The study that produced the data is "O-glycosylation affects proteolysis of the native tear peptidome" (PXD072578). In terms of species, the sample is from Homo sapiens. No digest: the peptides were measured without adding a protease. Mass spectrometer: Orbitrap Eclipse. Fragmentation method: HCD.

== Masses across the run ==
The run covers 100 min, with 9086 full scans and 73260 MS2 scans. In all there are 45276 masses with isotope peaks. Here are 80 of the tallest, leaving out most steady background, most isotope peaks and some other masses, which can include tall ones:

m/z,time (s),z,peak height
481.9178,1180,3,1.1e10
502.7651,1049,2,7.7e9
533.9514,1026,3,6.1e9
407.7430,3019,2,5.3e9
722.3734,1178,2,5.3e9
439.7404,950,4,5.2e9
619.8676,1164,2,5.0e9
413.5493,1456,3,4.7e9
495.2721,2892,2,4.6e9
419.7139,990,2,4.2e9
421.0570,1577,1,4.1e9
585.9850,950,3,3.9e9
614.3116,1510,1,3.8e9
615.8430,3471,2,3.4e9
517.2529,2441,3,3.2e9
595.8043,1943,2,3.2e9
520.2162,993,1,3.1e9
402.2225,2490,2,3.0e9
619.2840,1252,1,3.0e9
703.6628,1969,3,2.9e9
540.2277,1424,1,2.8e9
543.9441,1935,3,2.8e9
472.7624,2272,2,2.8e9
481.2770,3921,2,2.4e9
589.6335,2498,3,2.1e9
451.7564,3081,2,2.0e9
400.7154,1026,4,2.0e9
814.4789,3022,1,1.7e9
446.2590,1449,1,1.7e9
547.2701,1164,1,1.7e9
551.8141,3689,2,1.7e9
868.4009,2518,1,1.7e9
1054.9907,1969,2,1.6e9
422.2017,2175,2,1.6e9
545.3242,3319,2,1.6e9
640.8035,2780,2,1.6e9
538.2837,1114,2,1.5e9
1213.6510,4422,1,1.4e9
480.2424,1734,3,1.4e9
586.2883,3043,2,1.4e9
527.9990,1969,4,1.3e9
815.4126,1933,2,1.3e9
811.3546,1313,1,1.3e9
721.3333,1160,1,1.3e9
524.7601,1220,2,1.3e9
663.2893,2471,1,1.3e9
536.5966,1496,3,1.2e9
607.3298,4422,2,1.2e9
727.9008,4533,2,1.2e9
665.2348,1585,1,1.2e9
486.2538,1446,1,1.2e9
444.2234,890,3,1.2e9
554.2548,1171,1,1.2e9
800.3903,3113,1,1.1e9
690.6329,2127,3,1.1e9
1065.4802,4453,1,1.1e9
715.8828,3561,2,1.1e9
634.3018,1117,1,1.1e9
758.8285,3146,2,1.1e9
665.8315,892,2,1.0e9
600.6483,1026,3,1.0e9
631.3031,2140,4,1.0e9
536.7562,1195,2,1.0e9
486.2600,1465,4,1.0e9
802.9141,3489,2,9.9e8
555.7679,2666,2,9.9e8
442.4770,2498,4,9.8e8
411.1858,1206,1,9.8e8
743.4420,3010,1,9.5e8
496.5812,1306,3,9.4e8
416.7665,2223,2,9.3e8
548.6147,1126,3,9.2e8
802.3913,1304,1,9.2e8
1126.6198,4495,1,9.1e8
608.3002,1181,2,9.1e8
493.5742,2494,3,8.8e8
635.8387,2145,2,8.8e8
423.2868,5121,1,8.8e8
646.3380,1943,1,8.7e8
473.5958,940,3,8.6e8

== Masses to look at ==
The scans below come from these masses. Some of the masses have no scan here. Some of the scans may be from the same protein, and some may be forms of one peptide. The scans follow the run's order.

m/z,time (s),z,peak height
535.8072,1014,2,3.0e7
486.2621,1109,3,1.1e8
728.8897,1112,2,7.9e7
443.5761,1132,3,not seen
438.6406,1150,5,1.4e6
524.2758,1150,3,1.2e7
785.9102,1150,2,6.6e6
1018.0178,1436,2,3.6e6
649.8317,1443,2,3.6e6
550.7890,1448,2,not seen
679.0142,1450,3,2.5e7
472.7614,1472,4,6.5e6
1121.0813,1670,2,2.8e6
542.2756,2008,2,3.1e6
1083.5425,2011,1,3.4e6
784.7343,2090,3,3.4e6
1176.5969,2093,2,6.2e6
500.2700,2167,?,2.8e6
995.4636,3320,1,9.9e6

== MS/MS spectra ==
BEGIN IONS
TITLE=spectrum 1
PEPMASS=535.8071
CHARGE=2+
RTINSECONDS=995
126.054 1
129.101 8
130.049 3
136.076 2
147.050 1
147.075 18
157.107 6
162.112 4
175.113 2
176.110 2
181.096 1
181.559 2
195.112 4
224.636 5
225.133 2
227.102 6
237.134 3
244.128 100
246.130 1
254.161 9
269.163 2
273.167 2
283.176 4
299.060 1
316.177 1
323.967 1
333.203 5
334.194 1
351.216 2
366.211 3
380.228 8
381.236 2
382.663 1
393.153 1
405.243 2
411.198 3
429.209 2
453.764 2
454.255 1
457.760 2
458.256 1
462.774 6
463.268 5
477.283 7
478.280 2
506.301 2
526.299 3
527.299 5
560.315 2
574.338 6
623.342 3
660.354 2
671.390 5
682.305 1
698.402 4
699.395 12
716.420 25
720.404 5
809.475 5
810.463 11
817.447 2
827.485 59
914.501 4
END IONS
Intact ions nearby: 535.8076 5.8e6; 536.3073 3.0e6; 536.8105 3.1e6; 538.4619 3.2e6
Peptide matches:
1. RPPPPPGKPQ, probability 99%
Ion assignments:
147.075 → y1
244.128 → y2
526.299 → y5
623.342 → y6
720.404 → y7
817.447 → y8
914.501 → y9
457.760 → y9++
254.161 → b2
351.216 → b3
273.167 → b5++
699.395 → b7
827.485 → b8
462.774 → b9++
130.049 → y1-NH3
227.102 → y2-NH3
237.134 → b2-NH3
333.203 → b3-H2O
334.194 → b3-NH3
809.475 → b8-H2O
810.463 → b8-NH3
405.243 → b8-H2O++
453.764 → b9-H2O++
454.255 → b9-NH3++
527.299 → precursor-NH3++
195.112 → int(PP)
283.176 → int(PGK)
380.228 → int(PPGK)
477.283 → int(PPPGK)
574.338 → int(PPPPGK)

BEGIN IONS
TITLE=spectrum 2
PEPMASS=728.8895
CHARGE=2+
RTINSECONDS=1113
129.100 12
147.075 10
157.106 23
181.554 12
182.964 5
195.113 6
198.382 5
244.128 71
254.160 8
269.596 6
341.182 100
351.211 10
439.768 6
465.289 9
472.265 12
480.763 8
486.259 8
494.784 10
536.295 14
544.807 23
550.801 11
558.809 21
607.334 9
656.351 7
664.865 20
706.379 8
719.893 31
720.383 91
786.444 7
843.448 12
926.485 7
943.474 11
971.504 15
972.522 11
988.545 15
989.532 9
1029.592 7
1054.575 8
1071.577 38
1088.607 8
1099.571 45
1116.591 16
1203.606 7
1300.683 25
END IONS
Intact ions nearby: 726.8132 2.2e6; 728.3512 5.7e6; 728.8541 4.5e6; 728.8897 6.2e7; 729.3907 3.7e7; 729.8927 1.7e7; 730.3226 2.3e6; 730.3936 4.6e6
Peptide matches:
1. RPPRPAQGQQPPQ, probability 99%
Ion assignments:
147.075 → y1
244.128 → y2
341.182 → y3
1203.606 → y11
1300.683 → y12
254.160 → b2
351.211 → b3
988.545 → b9
494.784 → b9++
1116.591 → b10
558.809 → b10++
607.334 → b11++
786.444 → b7-NH3
843.448 → b8-NH3
971.504 → b9-NH3
486.259 → b9-NH3++
1099.571 → b10-NH3
1088.607 → a10
719.893 → precursor-H2O++
720.383 → precursor-NH3++
195.113 → int(PP)

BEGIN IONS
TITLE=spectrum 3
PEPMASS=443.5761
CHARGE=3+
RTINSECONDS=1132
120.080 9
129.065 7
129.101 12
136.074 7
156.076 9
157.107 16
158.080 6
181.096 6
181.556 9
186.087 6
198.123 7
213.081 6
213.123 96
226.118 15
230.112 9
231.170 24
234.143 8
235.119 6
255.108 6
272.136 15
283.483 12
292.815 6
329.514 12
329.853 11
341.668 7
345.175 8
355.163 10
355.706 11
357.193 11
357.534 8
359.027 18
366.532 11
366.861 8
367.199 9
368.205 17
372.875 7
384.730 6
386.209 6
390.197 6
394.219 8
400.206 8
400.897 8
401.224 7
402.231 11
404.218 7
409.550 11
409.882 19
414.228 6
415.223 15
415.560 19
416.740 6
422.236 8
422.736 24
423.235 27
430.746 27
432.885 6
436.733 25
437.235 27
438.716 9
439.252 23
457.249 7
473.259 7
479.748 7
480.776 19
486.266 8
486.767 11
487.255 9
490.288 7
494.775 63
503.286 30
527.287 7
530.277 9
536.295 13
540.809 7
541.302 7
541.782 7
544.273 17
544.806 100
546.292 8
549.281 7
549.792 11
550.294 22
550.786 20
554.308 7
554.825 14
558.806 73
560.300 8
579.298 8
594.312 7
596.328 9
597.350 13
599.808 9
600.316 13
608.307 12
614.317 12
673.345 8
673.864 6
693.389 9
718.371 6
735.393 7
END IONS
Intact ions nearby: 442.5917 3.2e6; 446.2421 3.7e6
Compared with scan 2, this peptide measures about 128.06 Da lighter. Shared peaks include that scan's b9++ and b10++. Moved by the same mass: that scan's y3 to 213.123 (y2 here).
Peptide matches:
1. RPPRPAQGQQPP, probability 90%
Ion assignments:
213.123 → y2
402.231 → b7++
430.746 → b8++
494.775 → b9++
558.806 → b10++
490.288 → b4-NH3
422.236 → b8-NH3++
486.266 → b9-NH3++
549.792 → b10-H2O++
550.294 → b10-NH3++

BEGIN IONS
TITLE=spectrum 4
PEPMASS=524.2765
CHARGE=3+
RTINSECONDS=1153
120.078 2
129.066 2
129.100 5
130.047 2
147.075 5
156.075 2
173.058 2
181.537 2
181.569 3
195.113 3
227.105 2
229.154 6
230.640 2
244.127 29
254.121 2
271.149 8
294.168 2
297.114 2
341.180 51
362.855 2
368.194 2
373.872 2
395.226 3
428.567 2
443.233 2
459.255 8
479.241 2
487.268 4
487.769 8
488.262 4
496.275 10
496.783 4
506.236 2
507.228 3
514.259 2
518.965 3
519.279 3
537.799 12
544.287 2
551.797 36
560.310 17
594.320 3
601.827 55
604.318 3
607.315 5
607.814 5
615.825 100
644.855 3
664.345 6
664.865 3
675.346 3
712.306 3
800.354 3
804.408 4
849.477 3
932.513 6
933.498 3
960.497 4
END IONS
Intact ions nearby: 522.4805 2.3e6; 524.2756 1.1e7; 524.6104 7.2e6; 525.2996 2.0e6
Against scan 2, the neutral mass is about 114.04 Da heavier. The peaks in common include scan 2's y1, y2 and y3. Moved by the same mass, divided by the ion's charge: scan 2's b9++ to 551.797 (b11++ here), b10++ to 615.825 (b12++ here), b11++ to 664.345 (b13++ here).
Peptide matches:
1. GGRPPRPAQGQQPPQ, probability 99%
Ion assignments:
147.075 → y1
244.127 → y2
341.180 → y3
271.149 → b3
395.226 → b8++
459.255 → b9++
487.769 → b10++
551.797 → b11++
615.825 → b12++
664.345 → b13++
129.066 → y1-H2O
130.047 → y1-NH3
227.105 → y2-NH3
254.121 → b3-NH3
607.315 → b12-NH3++
195.113 → int(PP)
607.814 → b12-NH3++ iso1

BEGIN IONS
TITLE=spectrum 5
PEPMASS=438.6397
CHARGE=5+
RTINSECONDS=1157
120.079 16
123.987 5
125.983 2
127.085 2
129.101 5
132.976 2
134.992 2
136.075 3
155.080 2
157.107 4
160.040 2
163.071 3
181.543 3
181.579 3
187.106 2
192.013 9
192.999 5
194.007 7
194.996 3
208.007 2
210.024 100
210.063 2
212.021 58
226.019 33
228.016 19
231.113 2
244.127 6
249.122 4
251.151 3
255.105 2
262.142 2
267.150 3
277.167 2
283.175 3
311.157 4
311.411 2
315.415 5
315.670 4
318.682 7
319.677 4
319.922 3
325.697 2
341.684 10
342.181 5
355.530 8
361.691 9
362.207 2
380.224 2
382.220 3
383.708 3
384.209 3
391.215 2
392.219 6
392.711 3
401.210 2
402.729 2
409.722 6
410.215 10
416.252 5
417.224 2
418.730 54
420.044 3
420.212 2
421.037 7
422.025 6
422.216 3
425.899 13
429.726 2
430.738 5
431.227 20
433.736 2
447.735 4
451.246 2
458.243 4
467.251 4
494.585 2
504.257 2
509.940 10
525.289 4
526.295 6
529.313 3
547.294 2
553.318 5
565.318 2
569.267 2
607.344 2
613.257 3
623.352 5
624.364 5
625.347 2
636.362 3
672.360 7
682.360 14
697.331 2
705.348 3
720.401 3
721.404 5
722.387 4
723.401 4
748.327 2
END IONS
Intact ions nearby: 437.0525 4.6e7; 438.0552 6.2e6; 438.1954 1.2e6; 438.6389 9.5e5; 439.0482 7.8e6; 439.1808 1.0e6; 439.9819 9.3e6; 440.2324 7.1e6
Compared with scan 1, this peptide measures about 1118.56 Da heavier. Recurring here: scan 1's y2, y5, y6 and y7.
Peptide matches:
1. RRPQGGNQPQRPPPPPGKPQ, probability 90%
Ion assignments:
244.127 → y2
526.295 → y5
623.352 → y6
720.401 → y7
157.107 → b2++
383.708 → b7++
447.735 → b8++
425.899 → b11+++
458.243 → b12+++
384.209 → b7++ iso1

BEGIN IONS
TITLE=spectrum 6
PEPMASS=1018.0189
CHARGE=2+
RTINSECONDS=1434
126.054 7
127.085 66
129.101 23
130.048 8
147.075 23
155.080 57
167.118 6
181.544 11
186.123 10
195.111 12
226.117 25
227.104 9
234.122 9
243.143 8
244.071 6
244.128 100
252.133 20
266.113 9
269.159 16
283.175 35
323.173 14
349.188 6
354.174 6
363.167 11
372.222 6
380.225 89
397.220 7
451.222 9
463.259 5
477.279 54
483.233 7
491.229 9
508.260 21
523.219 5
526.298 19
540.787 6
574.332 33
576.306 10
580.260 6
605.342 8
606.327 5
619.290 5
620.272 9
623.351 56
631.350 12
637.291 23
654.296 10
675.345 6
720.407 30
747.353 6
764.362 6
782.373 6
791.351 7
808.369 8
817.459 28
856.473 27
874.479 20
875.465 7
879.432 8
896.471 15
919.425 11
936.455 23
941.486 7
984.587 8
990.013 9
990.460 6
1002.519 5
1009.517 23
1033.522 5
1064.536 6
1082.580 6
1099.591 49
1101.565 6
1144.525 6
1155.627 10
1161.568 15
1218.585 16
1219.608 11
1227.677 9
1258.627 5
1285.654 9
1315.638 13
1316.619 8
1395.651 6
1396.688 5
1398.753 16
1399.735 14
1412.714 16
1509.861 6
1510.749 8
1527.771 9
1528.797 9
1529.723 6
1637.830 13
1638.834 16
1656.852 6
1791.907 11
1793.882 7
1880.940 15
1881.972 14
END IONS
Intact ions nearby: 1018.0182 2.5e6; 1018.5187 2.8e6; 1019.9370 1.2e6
Peptide matches:
1. GPPQQEGNKPQGPPPPGKPQ, probability 99%
Ion assignments:
147.075 → y1
244.128 → y2
372.222 → y3
526.298 → y5
623.351 → y6
720.407 → y7
817.459 → y8
874.479 → y9
1002.519 → y10
1099.591 → y11
1227.677 → y12
1398.753 → y14
1527.771 → y15
1880.940 → y18
155.080 → b2
252.133 → b3
508.260 → b5
637.291 → b6
808.369 → b8
936.455 → b9
1033.522 → b10
1161.568 → b11
1218.585 → b12
1315.638 → b13
1412.714 → b14
1791.907 → b18
896.471 → b18++
130.048 → y1-NH3
226.117 → y2-H2O
227.104 → y2-NH3
606.327 → y6-NH3
1082.580 → y11-NH3
1510.749 → y15-NH3
1637.830 → y16-H2O
1638.834 → y16-NH3
234.122 → b3-H2O
363.167 → b4-NH3
491.229 → b5-NH3
619.290 → b6-H2O
620.272 → b6-NH3
919.425 → b9-NH3
1144.525 → b11-NH3
1395.651 → b14-NH3
127.085 → a2
1009.517 → precursor-NH3++
167.118 → int(PP-CO)
186.123 → int(GK)
195.111 → int(PP)
243.143 → int(NK)
283.175 → int(PGK)
323.173 → int(PPQ)
349.188 → int(GPPP)
397.220 → int(GNKP)
477.279 → int(PPPGK)
574.332 → int(PPPPGK)

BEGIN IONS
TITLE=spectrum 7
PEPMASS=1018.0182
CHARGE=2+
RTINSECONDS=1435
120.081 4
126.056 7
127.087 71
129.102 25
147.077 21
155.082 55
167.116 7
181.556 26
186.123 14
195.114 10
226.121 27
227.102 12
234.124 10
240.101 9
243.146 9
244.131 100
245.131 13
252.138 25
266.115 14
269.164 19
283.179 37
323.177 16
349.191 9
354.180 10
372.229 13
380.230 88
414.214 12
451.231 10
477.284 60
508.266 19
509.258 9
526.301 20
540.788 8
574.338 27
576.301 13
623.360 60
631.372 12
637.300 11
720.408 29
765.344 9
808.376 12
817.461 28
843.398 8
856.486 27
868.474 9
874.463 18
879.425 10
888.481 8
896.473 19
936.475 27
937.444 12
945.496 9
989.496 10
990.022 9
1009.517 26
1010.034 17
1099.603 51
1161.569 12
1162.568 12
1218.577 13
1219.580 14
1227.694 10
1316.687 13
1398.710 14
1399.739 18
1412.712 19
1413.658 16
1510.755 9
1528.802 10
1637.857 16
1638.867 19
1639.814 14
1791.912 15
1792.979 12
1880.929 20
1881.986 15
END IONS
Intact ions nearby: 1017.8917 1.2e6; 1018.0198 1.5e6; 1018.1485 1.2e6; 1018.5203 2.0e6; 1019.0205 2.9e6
The same precursor as scan 6 and at about the same time. Recurring here: that scan's y5, y6, y7, y8, y9, y11, y12 and y18.
Peptide matches:
1. GPPQQEGNKPQGPPPPGKPQ, probability 99%
Ion assignments:
147.077 → y1
244.131 → y2
372.229 → y3
526.301 → y5
623.360 → y6
720.408 → y7
817.461 → y8
874.463 → y9
1099.603 → y11
1227.694 → y12
1880.929 → y18
989.496 → y19++
155.082 → b2
252.138 → b3
637.300 → b6
808.376 → b8
1161.569 → b11
1218.577 → b12
1412.712 → b14
1791.912 → b18
896.473 → b18++
226.121 → y2-H2O
227.102 → y2-NH3
1510.755 → y15-NH3
1637.857 → y16-H2O
234.124 → b3-H2O
936.475 → b19-NH3++
127.087 → a2
1009.517 → precursor-NH3++
186.123 → int(GK)
195.114 → int(PP)
243.146 → int(NK)
283.179 → int(PGK)
349.191 → int(GPPP)
354.180 → int(PQQ)
380.230 → int(PPGK)
451.231 → int(PPQQ)
477.284 → int(PPPGK)
574.338 → int(PPPPGK)
1162.568 → b11 iso1
1219.580 → b12 iso1
1638.867 → y16-H2O iso1

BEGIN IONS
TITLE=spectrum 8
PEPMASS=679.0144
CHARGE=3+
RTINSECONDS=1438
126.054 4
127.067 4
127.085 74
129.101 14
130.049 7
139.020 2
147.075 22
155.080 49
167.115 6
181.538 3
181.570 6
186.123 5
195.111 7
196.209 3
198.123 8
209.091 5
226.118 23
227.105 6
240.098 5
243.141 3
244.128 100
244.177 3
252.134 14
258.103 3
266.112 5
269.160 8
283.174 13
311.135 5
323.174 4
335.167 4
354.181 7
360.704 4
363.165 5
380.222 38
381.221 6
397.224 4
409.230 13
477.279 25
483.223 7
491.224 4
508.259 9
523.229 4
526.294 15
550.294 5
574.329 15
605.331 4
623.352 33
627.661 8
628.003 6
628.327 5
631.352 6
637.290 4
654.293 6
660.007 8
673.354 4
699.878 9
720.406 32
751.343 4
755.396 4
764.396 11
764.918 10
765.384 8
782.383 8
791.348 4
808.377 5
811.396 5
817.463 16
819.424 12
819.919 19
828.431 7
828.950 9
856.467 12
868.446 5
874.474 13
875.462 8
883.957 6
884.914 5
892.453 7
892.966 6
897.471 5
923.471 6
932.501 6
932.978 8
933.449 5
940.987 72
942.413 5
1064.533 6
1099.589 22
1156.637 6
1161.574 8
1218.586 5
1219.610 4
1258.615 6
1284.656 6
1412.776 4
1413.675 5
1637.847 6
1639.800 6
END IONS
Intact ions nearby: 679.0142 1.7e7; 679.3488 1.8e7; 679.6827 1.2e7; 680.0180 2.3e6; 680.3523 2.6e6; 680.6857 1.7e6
Same neutral mass as scan 7, at another charge and at about the same time. Recurring here: scan 7's y1, y2, y5, y6, y7, y8, y9 and y11.
Peptide matches:
1. GPPQQEGNKPQGPPPPGKPQ, probability 99%
Ion assignments:
147.075 → y1
244.128 → y2
526.294 → y5
623.352 → y6
720.406 → y7
360.704 → y7++
817.463 → y8
409.230 → y8++
874.474 → y9
1099.589 → y11
550.294 → y11++
699.878 → y14++
764.396 → y15++
828.431 → y16++
892.453 → y17++
940.987 → y18++
627.661 → y18+++
660.007 → y19+++
155.080 → b2
252.134 → b3
508.259 → b5
637.290 → b6
1161.574 → b11
1218.586 → b12
130.049 → y1-NH3
226.118 → y2-H2O
227.105 → y2-NH3
755.396 → y15-H2O++
1637.847 → y16-H2O
819.424 → y16-H2O++
819.919 → y16-NH3++
883.957 → y17-NH3++
363.165 → b4-NH3
491.224 → b5-NH3
127.085 → a2
673.354 → precursor-NH3+++
186.123 → int(GK)
195.111 → int(PP)
283.174 → int(PGK)
477.279 → int(PPPGK)

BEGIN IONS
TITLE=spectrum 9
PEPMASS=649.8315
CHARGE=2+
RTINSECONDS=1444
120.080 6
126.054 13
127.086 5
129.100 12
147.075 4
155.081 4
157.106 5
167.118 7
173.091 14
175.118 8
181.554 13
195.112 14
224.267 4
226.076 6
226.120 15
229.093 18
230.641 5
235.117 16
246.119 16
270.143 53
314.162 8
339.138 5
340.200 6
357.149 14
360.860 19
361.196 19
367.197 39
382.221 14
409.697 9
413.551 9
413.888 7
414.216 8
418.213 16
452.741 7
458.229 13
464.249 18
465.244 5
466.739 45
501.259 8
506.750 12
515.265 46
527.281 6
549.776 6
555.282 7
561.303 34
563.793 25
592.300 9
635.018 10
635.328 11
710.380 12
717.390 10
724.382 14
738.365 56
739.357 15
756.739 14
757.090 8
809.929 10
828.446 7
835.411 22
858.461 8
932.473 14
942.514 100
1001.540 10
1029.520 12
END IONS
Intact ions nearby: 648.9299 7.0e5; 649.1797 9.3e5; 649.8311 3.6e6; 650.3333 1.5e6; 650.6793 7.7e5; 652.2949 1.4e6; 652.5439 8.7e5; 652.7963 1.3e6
Peptide matches:
1. GGNQPQRPPPPPG, probability 99%
Ion assignments:
173.091 → y2
270.143 → y3
367.197 → y4
464.249 → y5
561.303 → y6
942.514 → y9
229.093 → b3
357.149 → b4
738.365 → b7
835.411 → b8
418.213 → b8++
932.473 → b9
466.739 → b9++
1029.520 → b10
515.265 → b10++
563.793 → b11++
155.081 → y2-H2O
828.446 → y8-NH3
527.281 → y10-NH3++
339.138 → b4-H2O
409.697 → b8-NH3++
458.229 → b9-NH3++
506.750 → b10-NH3++
555.282 → b11-NH3++
167.118 → int(PP-CO)
195.112 → int(PP)
226.120 → int(QP)
382.221 → int(PQR)

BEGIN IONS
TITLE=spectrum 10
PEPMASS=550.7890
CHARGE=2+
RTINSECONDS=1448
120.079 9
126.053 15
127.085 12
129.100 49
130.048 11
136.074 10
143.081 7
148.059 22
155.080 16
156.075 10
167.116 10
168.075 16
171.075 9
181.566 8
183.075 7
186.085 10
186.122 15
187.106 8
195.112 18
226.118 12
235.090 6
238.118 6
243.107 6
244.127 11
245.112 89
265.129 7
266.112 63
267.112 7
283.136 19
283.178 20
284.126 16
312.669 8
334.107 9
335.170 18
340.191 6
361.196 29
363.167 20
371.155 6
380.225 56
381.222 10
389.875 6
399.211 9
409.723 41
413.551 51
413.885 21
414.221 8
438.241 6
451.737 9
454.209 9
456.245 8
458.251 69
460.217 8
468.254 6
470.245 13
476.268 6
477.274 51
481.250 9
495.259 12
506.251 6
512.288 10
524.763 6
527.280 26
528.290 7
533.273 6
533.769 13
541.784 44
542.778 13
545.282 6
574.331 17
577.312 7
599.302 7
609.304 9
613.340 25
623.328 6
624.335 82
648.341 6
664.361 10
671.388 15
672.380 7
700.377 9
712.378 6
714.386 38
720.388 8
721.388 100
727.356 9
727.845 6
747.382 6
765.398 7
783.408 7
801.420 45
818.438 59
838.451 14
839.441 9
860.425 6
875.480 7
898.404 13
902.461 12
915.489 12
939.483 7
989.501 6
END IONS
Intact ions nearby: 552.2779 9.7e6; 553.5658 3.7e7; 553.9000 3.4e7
Peptide matches:
1. QGPPPPPGKPE, probability 99%
Ion assignments:
148.059 → y1
245.112 → y2
527.280 → y5
624.335 → y6
312.669 → y6++
721.388 → y7
361.196 → y7++
818.438 → y8
409.723 → y8++
915.489 → y9
458.251 → y9++
186.085 → b2
283.136 → b3
130.048 → y1-H2O
801.420 → y8-NH3
168.075 → b2-H2O
265.129 → b3-H2O
266.112 → b3-NH3
363.167 → b4-NH3
460.217 → b5-NH3
838.451 → b9-H2O
839.441 → b9-NH3
468.254 → b10-H2O++
541.784 → precursor-H2O++
127.085 → int(GP-CO)
155.080 → int(GP)
167.116 → int(PP-CO)
186.122 → int(GK)
195.112 → int(PP)
380.225 → int(PPGK)
574.331 → int(PPPPGK)

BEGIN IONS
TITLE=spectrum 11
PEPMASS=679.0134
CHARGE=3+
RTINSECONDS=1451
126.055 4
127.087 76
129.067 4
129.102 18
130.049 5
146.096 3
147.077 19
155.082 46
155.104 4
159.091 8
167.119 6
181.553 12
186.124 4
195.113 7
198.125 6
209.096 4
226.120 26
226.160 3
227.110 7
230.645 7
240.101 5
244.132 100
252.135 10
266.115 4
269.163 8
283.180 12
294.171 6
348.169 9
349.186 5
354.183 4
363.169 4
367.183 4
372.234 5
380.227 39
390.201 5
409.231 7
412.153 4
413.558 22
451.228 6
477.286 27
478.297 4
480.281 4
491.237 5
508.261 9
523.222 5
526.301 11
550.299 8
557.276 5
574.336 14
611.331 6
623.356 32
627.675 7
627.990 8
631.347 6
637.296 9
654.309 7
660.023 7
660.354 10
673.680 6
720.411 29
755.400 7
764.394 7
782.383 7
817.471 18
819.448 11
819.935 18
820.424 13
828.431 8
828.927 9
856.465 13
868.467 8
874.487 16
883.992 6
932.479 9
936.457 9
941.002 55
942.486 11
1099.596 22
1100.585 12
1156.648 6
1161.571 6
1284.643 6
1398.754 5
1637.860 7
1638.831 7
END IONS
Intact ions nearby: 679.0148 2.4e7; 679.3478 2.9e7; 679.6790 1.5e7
Same precursor as scan 8 and at about the same time. The peaks in common include scan 8's y8, y8++, y9, y11, y11++, y15++, y16++ and y18++.
Peptide matches:
1. GPPQQEGNKPQGPPPPGKPQ, probability 99%
Ion assignments:
147.077 → y1
244.132 → y2
526.301 → y5
623.356 → y6
720.411 → y7
817.471 → y8
409.231 → y8++
874.487 → y9
1099.596 → y11
550.299 → y11++
1398.754 → y14
764.394 → y15++
828.431 → y16++
941.002 → y18++
155.082 → b2
252.135 → b3
508.261 → b5
637.296 → b6
936.457 → b9
1161.571 → b11
129.067 → y1-H2O
130.049 → y1-NH3
226.120 → y2-H2O
755.400 → y15-H2O++
1637.860 → y16-H2O
1638.831 → y16-NH3
932.479 → y18-NH3++
363.169 → b4-NH3
127.087 → a2
167.119 → int(PP-CO)
186.124 → int(GK)
195.113 → int(PP)
283.180 → int(PGK)
349.186 → int(GPPP)
477.286 → int(PPPGK)
574.336 → int(PPPPGK)
828.927 → y16++ iso1

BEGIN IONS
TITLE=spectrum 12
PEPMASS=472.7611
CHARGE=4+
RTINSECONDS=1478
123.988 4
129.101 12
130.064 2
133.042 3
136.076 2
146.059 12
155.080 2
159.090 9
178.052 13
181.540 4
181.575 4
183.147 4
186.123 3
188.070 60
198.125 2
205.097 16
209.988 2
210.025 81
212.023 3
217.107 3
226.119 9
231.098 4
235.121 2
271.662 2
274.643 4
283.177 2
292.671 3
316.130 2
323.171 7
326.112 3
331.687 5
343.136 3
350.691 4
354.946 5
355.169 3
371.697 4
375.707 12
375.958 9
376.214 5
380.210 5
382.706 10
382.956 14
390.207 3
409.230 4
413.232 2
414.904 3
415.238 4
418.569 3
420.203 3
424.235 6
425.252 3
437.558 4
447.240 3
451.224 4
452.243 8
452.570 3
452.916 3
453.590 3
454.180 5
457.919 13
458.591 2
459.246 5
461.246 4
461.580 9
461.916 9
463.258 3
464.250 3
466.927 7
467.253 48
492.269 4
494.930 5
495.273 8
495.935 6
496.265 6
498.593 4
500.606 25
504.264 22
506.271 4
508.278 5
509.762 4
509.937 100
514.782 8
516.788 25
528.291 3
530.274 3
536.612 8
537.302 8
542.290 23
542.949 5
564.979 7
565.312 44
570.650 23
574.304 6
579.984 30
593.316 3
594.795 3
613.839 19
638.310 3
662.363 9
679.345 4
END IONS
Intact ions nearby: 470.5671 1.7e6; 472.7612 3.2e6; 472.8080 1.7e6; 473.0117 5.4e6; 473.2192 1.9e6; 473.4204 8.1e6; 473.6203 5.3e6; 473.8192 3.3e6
Peptide matches:
1. GKPQGPPPPPQGGRPPRPA, probability 90%
Ion assignments:
516.788 → y10++
613.839 → y12++
186.123 → b2
283.177 → b3
565.312 → b6
662.363 → b7
331.687 → b7++
380.210 → b8++
508.278 → y10-NH3++
451.224 → b5-NH3
226.119 → b5-NH3++
274.643 → b6-NH3++
323.171 → b7-NH3++
371.697 → b8-NH3++

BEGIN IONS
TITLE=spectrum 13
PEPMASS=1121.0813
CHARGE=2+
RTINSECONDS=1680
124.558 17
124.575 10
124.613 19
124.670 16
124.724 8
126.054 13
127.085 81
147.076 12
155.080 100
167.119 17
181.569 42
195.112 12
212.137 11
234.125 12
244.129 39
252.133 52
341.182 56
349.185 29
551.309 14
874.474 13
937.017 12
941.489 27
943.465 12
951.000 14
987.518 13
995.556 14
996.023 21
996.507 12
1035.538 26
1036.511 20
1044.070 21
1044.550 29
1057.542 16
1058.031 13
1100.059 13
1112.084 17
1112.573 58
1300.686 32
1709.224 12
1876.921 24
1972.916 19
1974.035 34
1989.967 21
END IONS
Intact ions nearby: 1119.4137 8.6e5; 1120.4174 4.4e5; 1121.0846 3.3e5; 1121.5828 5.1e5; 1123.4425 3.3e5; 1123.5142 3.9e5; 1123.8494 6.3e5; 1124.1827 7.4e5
Compared with scan 4, the neutral mass is about 670.34 Da heavier. Recurring here: scan 4's y1, y2 and y3. Moved by the same mass, divided by the ion's charge: that scan's b3 to 941.489 (b10 here), b12++ to 951.000 (b19++ here).
Peptide matches:
1. GPPPPPQGGRPPRPAQGQQPPQ, probability 90%
Ion assignments:
147.076 → y1
244.129 → y2
341.182 → y3
1300.686 → y12
155.080 → b2
252.133 → b3
349.185 → b4
941.489 → b10
951.000 → b19++
1035.538 → y20-NH3++
234.125 → b3-H2O
127.085 → a2
1112.084 → precursor-H2O++
1112.573 → precursor-NH3++
167.119 → int(PP-CO)
195.112 → int(PP)

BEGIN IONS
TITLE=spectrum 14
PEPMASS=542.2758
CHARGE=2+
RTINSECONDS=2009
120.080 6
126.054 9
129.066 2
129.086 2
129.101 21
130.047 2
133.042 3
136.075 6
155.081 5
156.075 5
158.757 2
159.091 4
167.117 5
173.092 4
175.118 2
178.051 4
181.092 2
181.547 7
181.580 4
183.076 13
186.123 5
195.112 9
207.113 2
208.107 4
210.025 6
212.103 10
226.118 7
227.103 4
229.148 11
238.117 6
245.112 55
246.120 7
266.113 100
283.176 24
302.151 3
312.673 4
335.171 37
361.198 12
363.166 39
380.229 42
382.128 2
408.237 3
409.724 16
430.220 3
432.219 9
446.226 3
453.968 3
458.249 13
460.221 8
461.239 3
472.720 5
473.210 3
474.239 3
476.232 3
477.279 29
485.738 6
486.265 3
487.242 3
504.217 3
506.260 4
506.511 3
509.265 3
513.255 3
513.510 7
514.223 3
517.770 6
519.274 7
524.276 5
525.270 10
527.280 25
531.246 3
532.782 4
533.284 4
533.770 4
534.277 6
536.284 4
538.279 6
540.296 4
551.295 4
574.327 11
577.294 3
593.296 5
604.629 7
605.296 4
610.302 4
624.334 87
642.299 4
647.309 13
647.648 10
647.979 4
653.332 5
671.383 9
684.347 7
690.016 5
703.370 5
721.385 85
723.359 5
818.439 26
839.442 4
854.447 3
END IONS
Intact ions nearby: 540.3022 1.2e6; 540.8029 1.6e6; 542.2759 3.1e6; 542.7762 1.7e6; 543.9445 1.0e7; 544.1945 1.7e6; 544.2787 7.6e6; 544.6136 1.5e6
Relative to scan 10, the neutral mass is about 17.03 Da lighter. Shared peaks include scan 10's y5, y6, y6++, y7, y7++, y8, y8++ and y9++. Shifted by that mass: scan 10's b3 to 266.113.
Peptide matches:
1. (-17.03)-QGPPPPPGKPE, probability 99%
Ion assignments:
245.112 → y2
527.280 → y5
624.334 → y6
312.673 → y6++
721.385 → y7
361.198 → y7++
818.439 → y8
409.724 → y8++
458.249 → y9++
266.113 → b3
363.166 → b4
460.221 → b5
839.442 → b9
130.047 → y1-H2O
227.103 → y2-H2O
509.265 → y5-H2O
703.370 → y7-H2O
238.117 → a3
335.171 → a4
533.770 → precursor-NH3++
155.081 → int(GP)
167.117 → int(PP-CO)
186.123 → int(GK)
195.112 → int(PP)
283.176 → int(PGK)
380.229 → int(PPGK)
477.279 → int(PPPGK)

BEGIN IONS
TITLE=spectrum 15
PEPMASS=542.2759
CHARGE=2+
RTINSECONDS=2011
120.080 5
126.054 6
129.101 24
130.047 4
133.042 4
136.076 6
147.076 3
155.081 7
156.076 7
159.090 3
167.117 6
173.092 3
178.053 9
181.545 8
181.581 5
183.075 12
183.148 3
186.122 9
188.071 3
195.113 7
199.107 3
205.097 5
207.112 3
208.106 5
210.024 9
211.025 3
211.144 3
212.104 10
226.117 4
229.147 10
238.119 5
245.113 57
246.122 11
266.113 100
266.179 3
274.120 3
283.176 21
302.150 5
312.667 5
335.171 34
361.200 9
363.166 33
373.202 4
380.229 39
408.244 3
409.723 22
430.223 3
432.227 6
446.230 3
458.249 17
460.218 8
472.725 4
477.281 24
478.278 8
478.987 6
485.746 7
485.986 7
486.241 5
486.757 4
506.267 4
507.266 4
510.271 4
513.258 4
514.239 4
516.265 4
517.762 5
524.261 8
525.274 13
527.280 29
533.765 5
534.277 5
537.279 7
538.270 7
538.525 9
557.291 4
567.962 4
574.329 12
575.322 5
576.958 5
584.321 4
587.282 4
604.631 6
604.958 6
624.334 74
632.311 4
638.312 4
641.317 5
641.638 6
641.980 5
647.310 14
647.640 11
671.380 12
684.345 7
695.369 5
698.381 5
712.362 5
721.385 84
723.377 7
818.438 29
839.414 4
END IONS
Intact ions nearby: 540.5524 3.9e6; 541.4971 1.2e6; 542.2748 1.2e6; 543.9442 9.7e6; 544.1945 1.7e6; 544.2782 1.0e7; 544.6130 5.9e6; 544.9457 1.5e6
Same precursor as scan 14 and at about the same time. Recurring here: scan 14's y5, y6, y6++, y7, y7++, y8, y8++ and y9++.
Peptide matches:
1. (-17.03)-QGPPPPPGKPE, probability 99%
Ion assignments:
245.113 → y2
527.280 → y5
624.334 → y6
312.667 → y6++
721.385 → y7
361.200 → y7++
818.438 → y8
409.723 → y8++
458.249 → y9++
486.757 → y10++
266.113 → b3
363.166 → b4
460.218 → b5
130.047 → y1-H2O
238.119 → a3
335.171 → a4
533.765 → precursor-NH3++
155.081 → int(GP)
167.117 → int(PP-CO)
186.122 → int(GK)
195.113 → int(PP)
283.176 → int(PGK)
380.229 → int(PPGK)
477.281 → int(PPPGK)
574.329 → int(PPPPGK)

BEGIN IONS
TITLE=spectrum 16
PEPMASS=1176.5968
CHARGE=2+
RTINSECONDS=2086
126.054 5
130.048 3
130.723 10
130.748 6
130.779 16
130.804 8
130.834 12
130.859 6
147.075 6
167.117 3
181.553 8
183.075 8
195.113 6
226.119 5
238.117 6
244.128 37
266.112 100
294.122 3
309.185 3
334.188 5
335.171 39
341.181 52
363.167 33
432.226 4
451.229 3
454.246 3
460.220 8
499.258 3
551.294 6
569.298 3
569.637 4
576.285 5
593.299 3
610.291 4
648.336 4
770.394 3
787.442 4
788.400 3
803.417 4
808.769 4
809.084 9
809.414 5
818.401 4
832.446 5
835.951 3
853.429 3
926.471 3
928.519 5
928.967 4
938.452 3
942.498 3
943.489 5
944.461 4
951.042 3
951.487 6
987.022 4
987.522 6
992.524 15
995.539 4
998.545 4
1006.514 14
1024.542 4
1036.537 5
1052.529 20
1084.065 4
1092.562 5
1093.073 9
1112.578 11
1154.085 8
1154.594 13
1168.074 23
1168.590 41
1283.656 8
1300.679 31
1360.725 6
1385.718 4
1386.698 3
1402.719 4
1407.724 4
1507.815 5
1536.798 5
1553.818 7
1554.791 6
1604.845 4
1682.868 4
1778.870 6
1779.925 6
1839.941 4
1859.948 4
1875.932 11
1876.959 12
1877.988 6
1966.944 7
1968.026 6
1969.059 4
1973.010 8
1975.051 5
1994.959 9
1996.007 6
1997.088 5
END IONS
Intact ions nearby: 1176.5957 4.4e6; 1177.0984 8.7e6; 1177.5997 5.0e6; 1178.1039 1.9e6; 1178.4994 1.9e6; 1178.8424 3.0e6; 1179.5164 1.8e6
Relative to scan 13, this peptide measures about 111.03 Da heavier. Recurring here: that scan's y1, y2, y3 and y12. Moved by the same mass, divided by the ion's charge: that scan's b2 to 266.112 (b3 here), b3 to 363.167 (b4 here), b4 to 460.220 (b5 here), b10 to 1052.529 (b11 here), b19++ to 1006.514 (b20++ here).
Peptide matches:
1. (-17.03)-QGPPPPPQGGRPPRPAQGQQPPQ, probability 99%
Ion assignments:
147.075 → y1
244.128 → y2
341.181 → y3
853.429 → y8
1300.679 → y12
995.539 → y19++
1092.562 → y21++
266.112 → b3
363.167 → b4
460.220 → b5
1052.529 → b11
1402.719 → b14
942.498 → b19++
1006.514 → b20++
130.048 → y1-NH3
226.119 → y2-H2O
451.229 → y4-H2O
1283.656 → y12-NH3
1778.870 → y17-NH3
1875.932 → y18-NH3
1973.010 → y19-NH3
987.022 → y19-NH3++
1084.065 → y21-NH3++
1112.578 → y22-NH3++
1385.718 → b14-NH3
1553.818 → b16-NH3
1994.959 → b20-NH3
238.117 → a3
335.171 → a4
432.226 → a5
1168.074 → precursor-NH3++
167.117 → int(PP-CO)
195.113 → int(PP)
610.291 → int(PAQGQQ)
987.522 → y19-NH3++ iso1

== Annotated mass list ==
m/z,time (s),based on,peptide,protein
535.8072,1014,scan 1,RPPPPPGKPQ,PRB4
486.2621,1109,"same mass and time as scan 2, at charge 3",RPPRPAQGQQPPQ,PRB4
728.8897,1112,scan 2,RPPRPAQGQQPPQ,PRB4
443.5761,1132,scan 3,RPPRPAQGQQPP,PRB4
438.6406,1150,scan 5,RRPQGGNQPQRPPPPPGKPQ,PRB4
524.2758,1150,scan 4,GGRPPRPAQGQQPPQ,PRB4
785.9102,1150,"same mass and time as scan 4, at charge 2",GGRPPRPAQGQQPPQ,PRB4
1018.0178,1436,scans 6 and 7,GPPQQEGNKPQGPPPPGKPQ,PRB4
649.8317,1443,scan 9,GGNQPQRPPPPPG,PRB4
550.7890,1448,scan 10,QGPPPPPGKPE,PRB4
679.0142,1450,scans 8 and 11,GPPQQEGNKPQGPPPPGKPQ,PRB4
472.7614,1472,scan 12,GKPQGPPPPPQGGRPPRPA,PRB4
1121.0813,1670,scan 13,GPPPPPQGGRPPRPAQGQQPPQ,PRB4
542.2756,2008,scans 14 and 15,(-17.03)-QGPPPPPGKPE,PRB4
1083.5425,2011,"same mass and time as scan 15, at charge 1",(-17.03)-QGPPPPPGKPE,PRB4
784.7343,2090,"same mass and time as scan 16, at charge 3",(-17.03)-QGPPPPPQGGRPPRPAQGQQPPQ,PRB4
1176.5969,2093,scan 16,(-17.03)-QGPPPPPQGGRPPRPAQGQQPPQ,PRB4
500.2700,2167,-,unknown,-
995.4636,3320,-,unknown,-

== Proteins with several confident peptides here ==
- Scans 1, 2, 3, 4, 5, 6, 7, 8, 9, 10, 11, 12, 13, 14, 15 and 16: 11 peptides of Basic salivary proline-rich protein 4 (PRB4, P10163). These scans cover residues 39-58, 69-79, 248-267 and 285-310 of its 310 residues.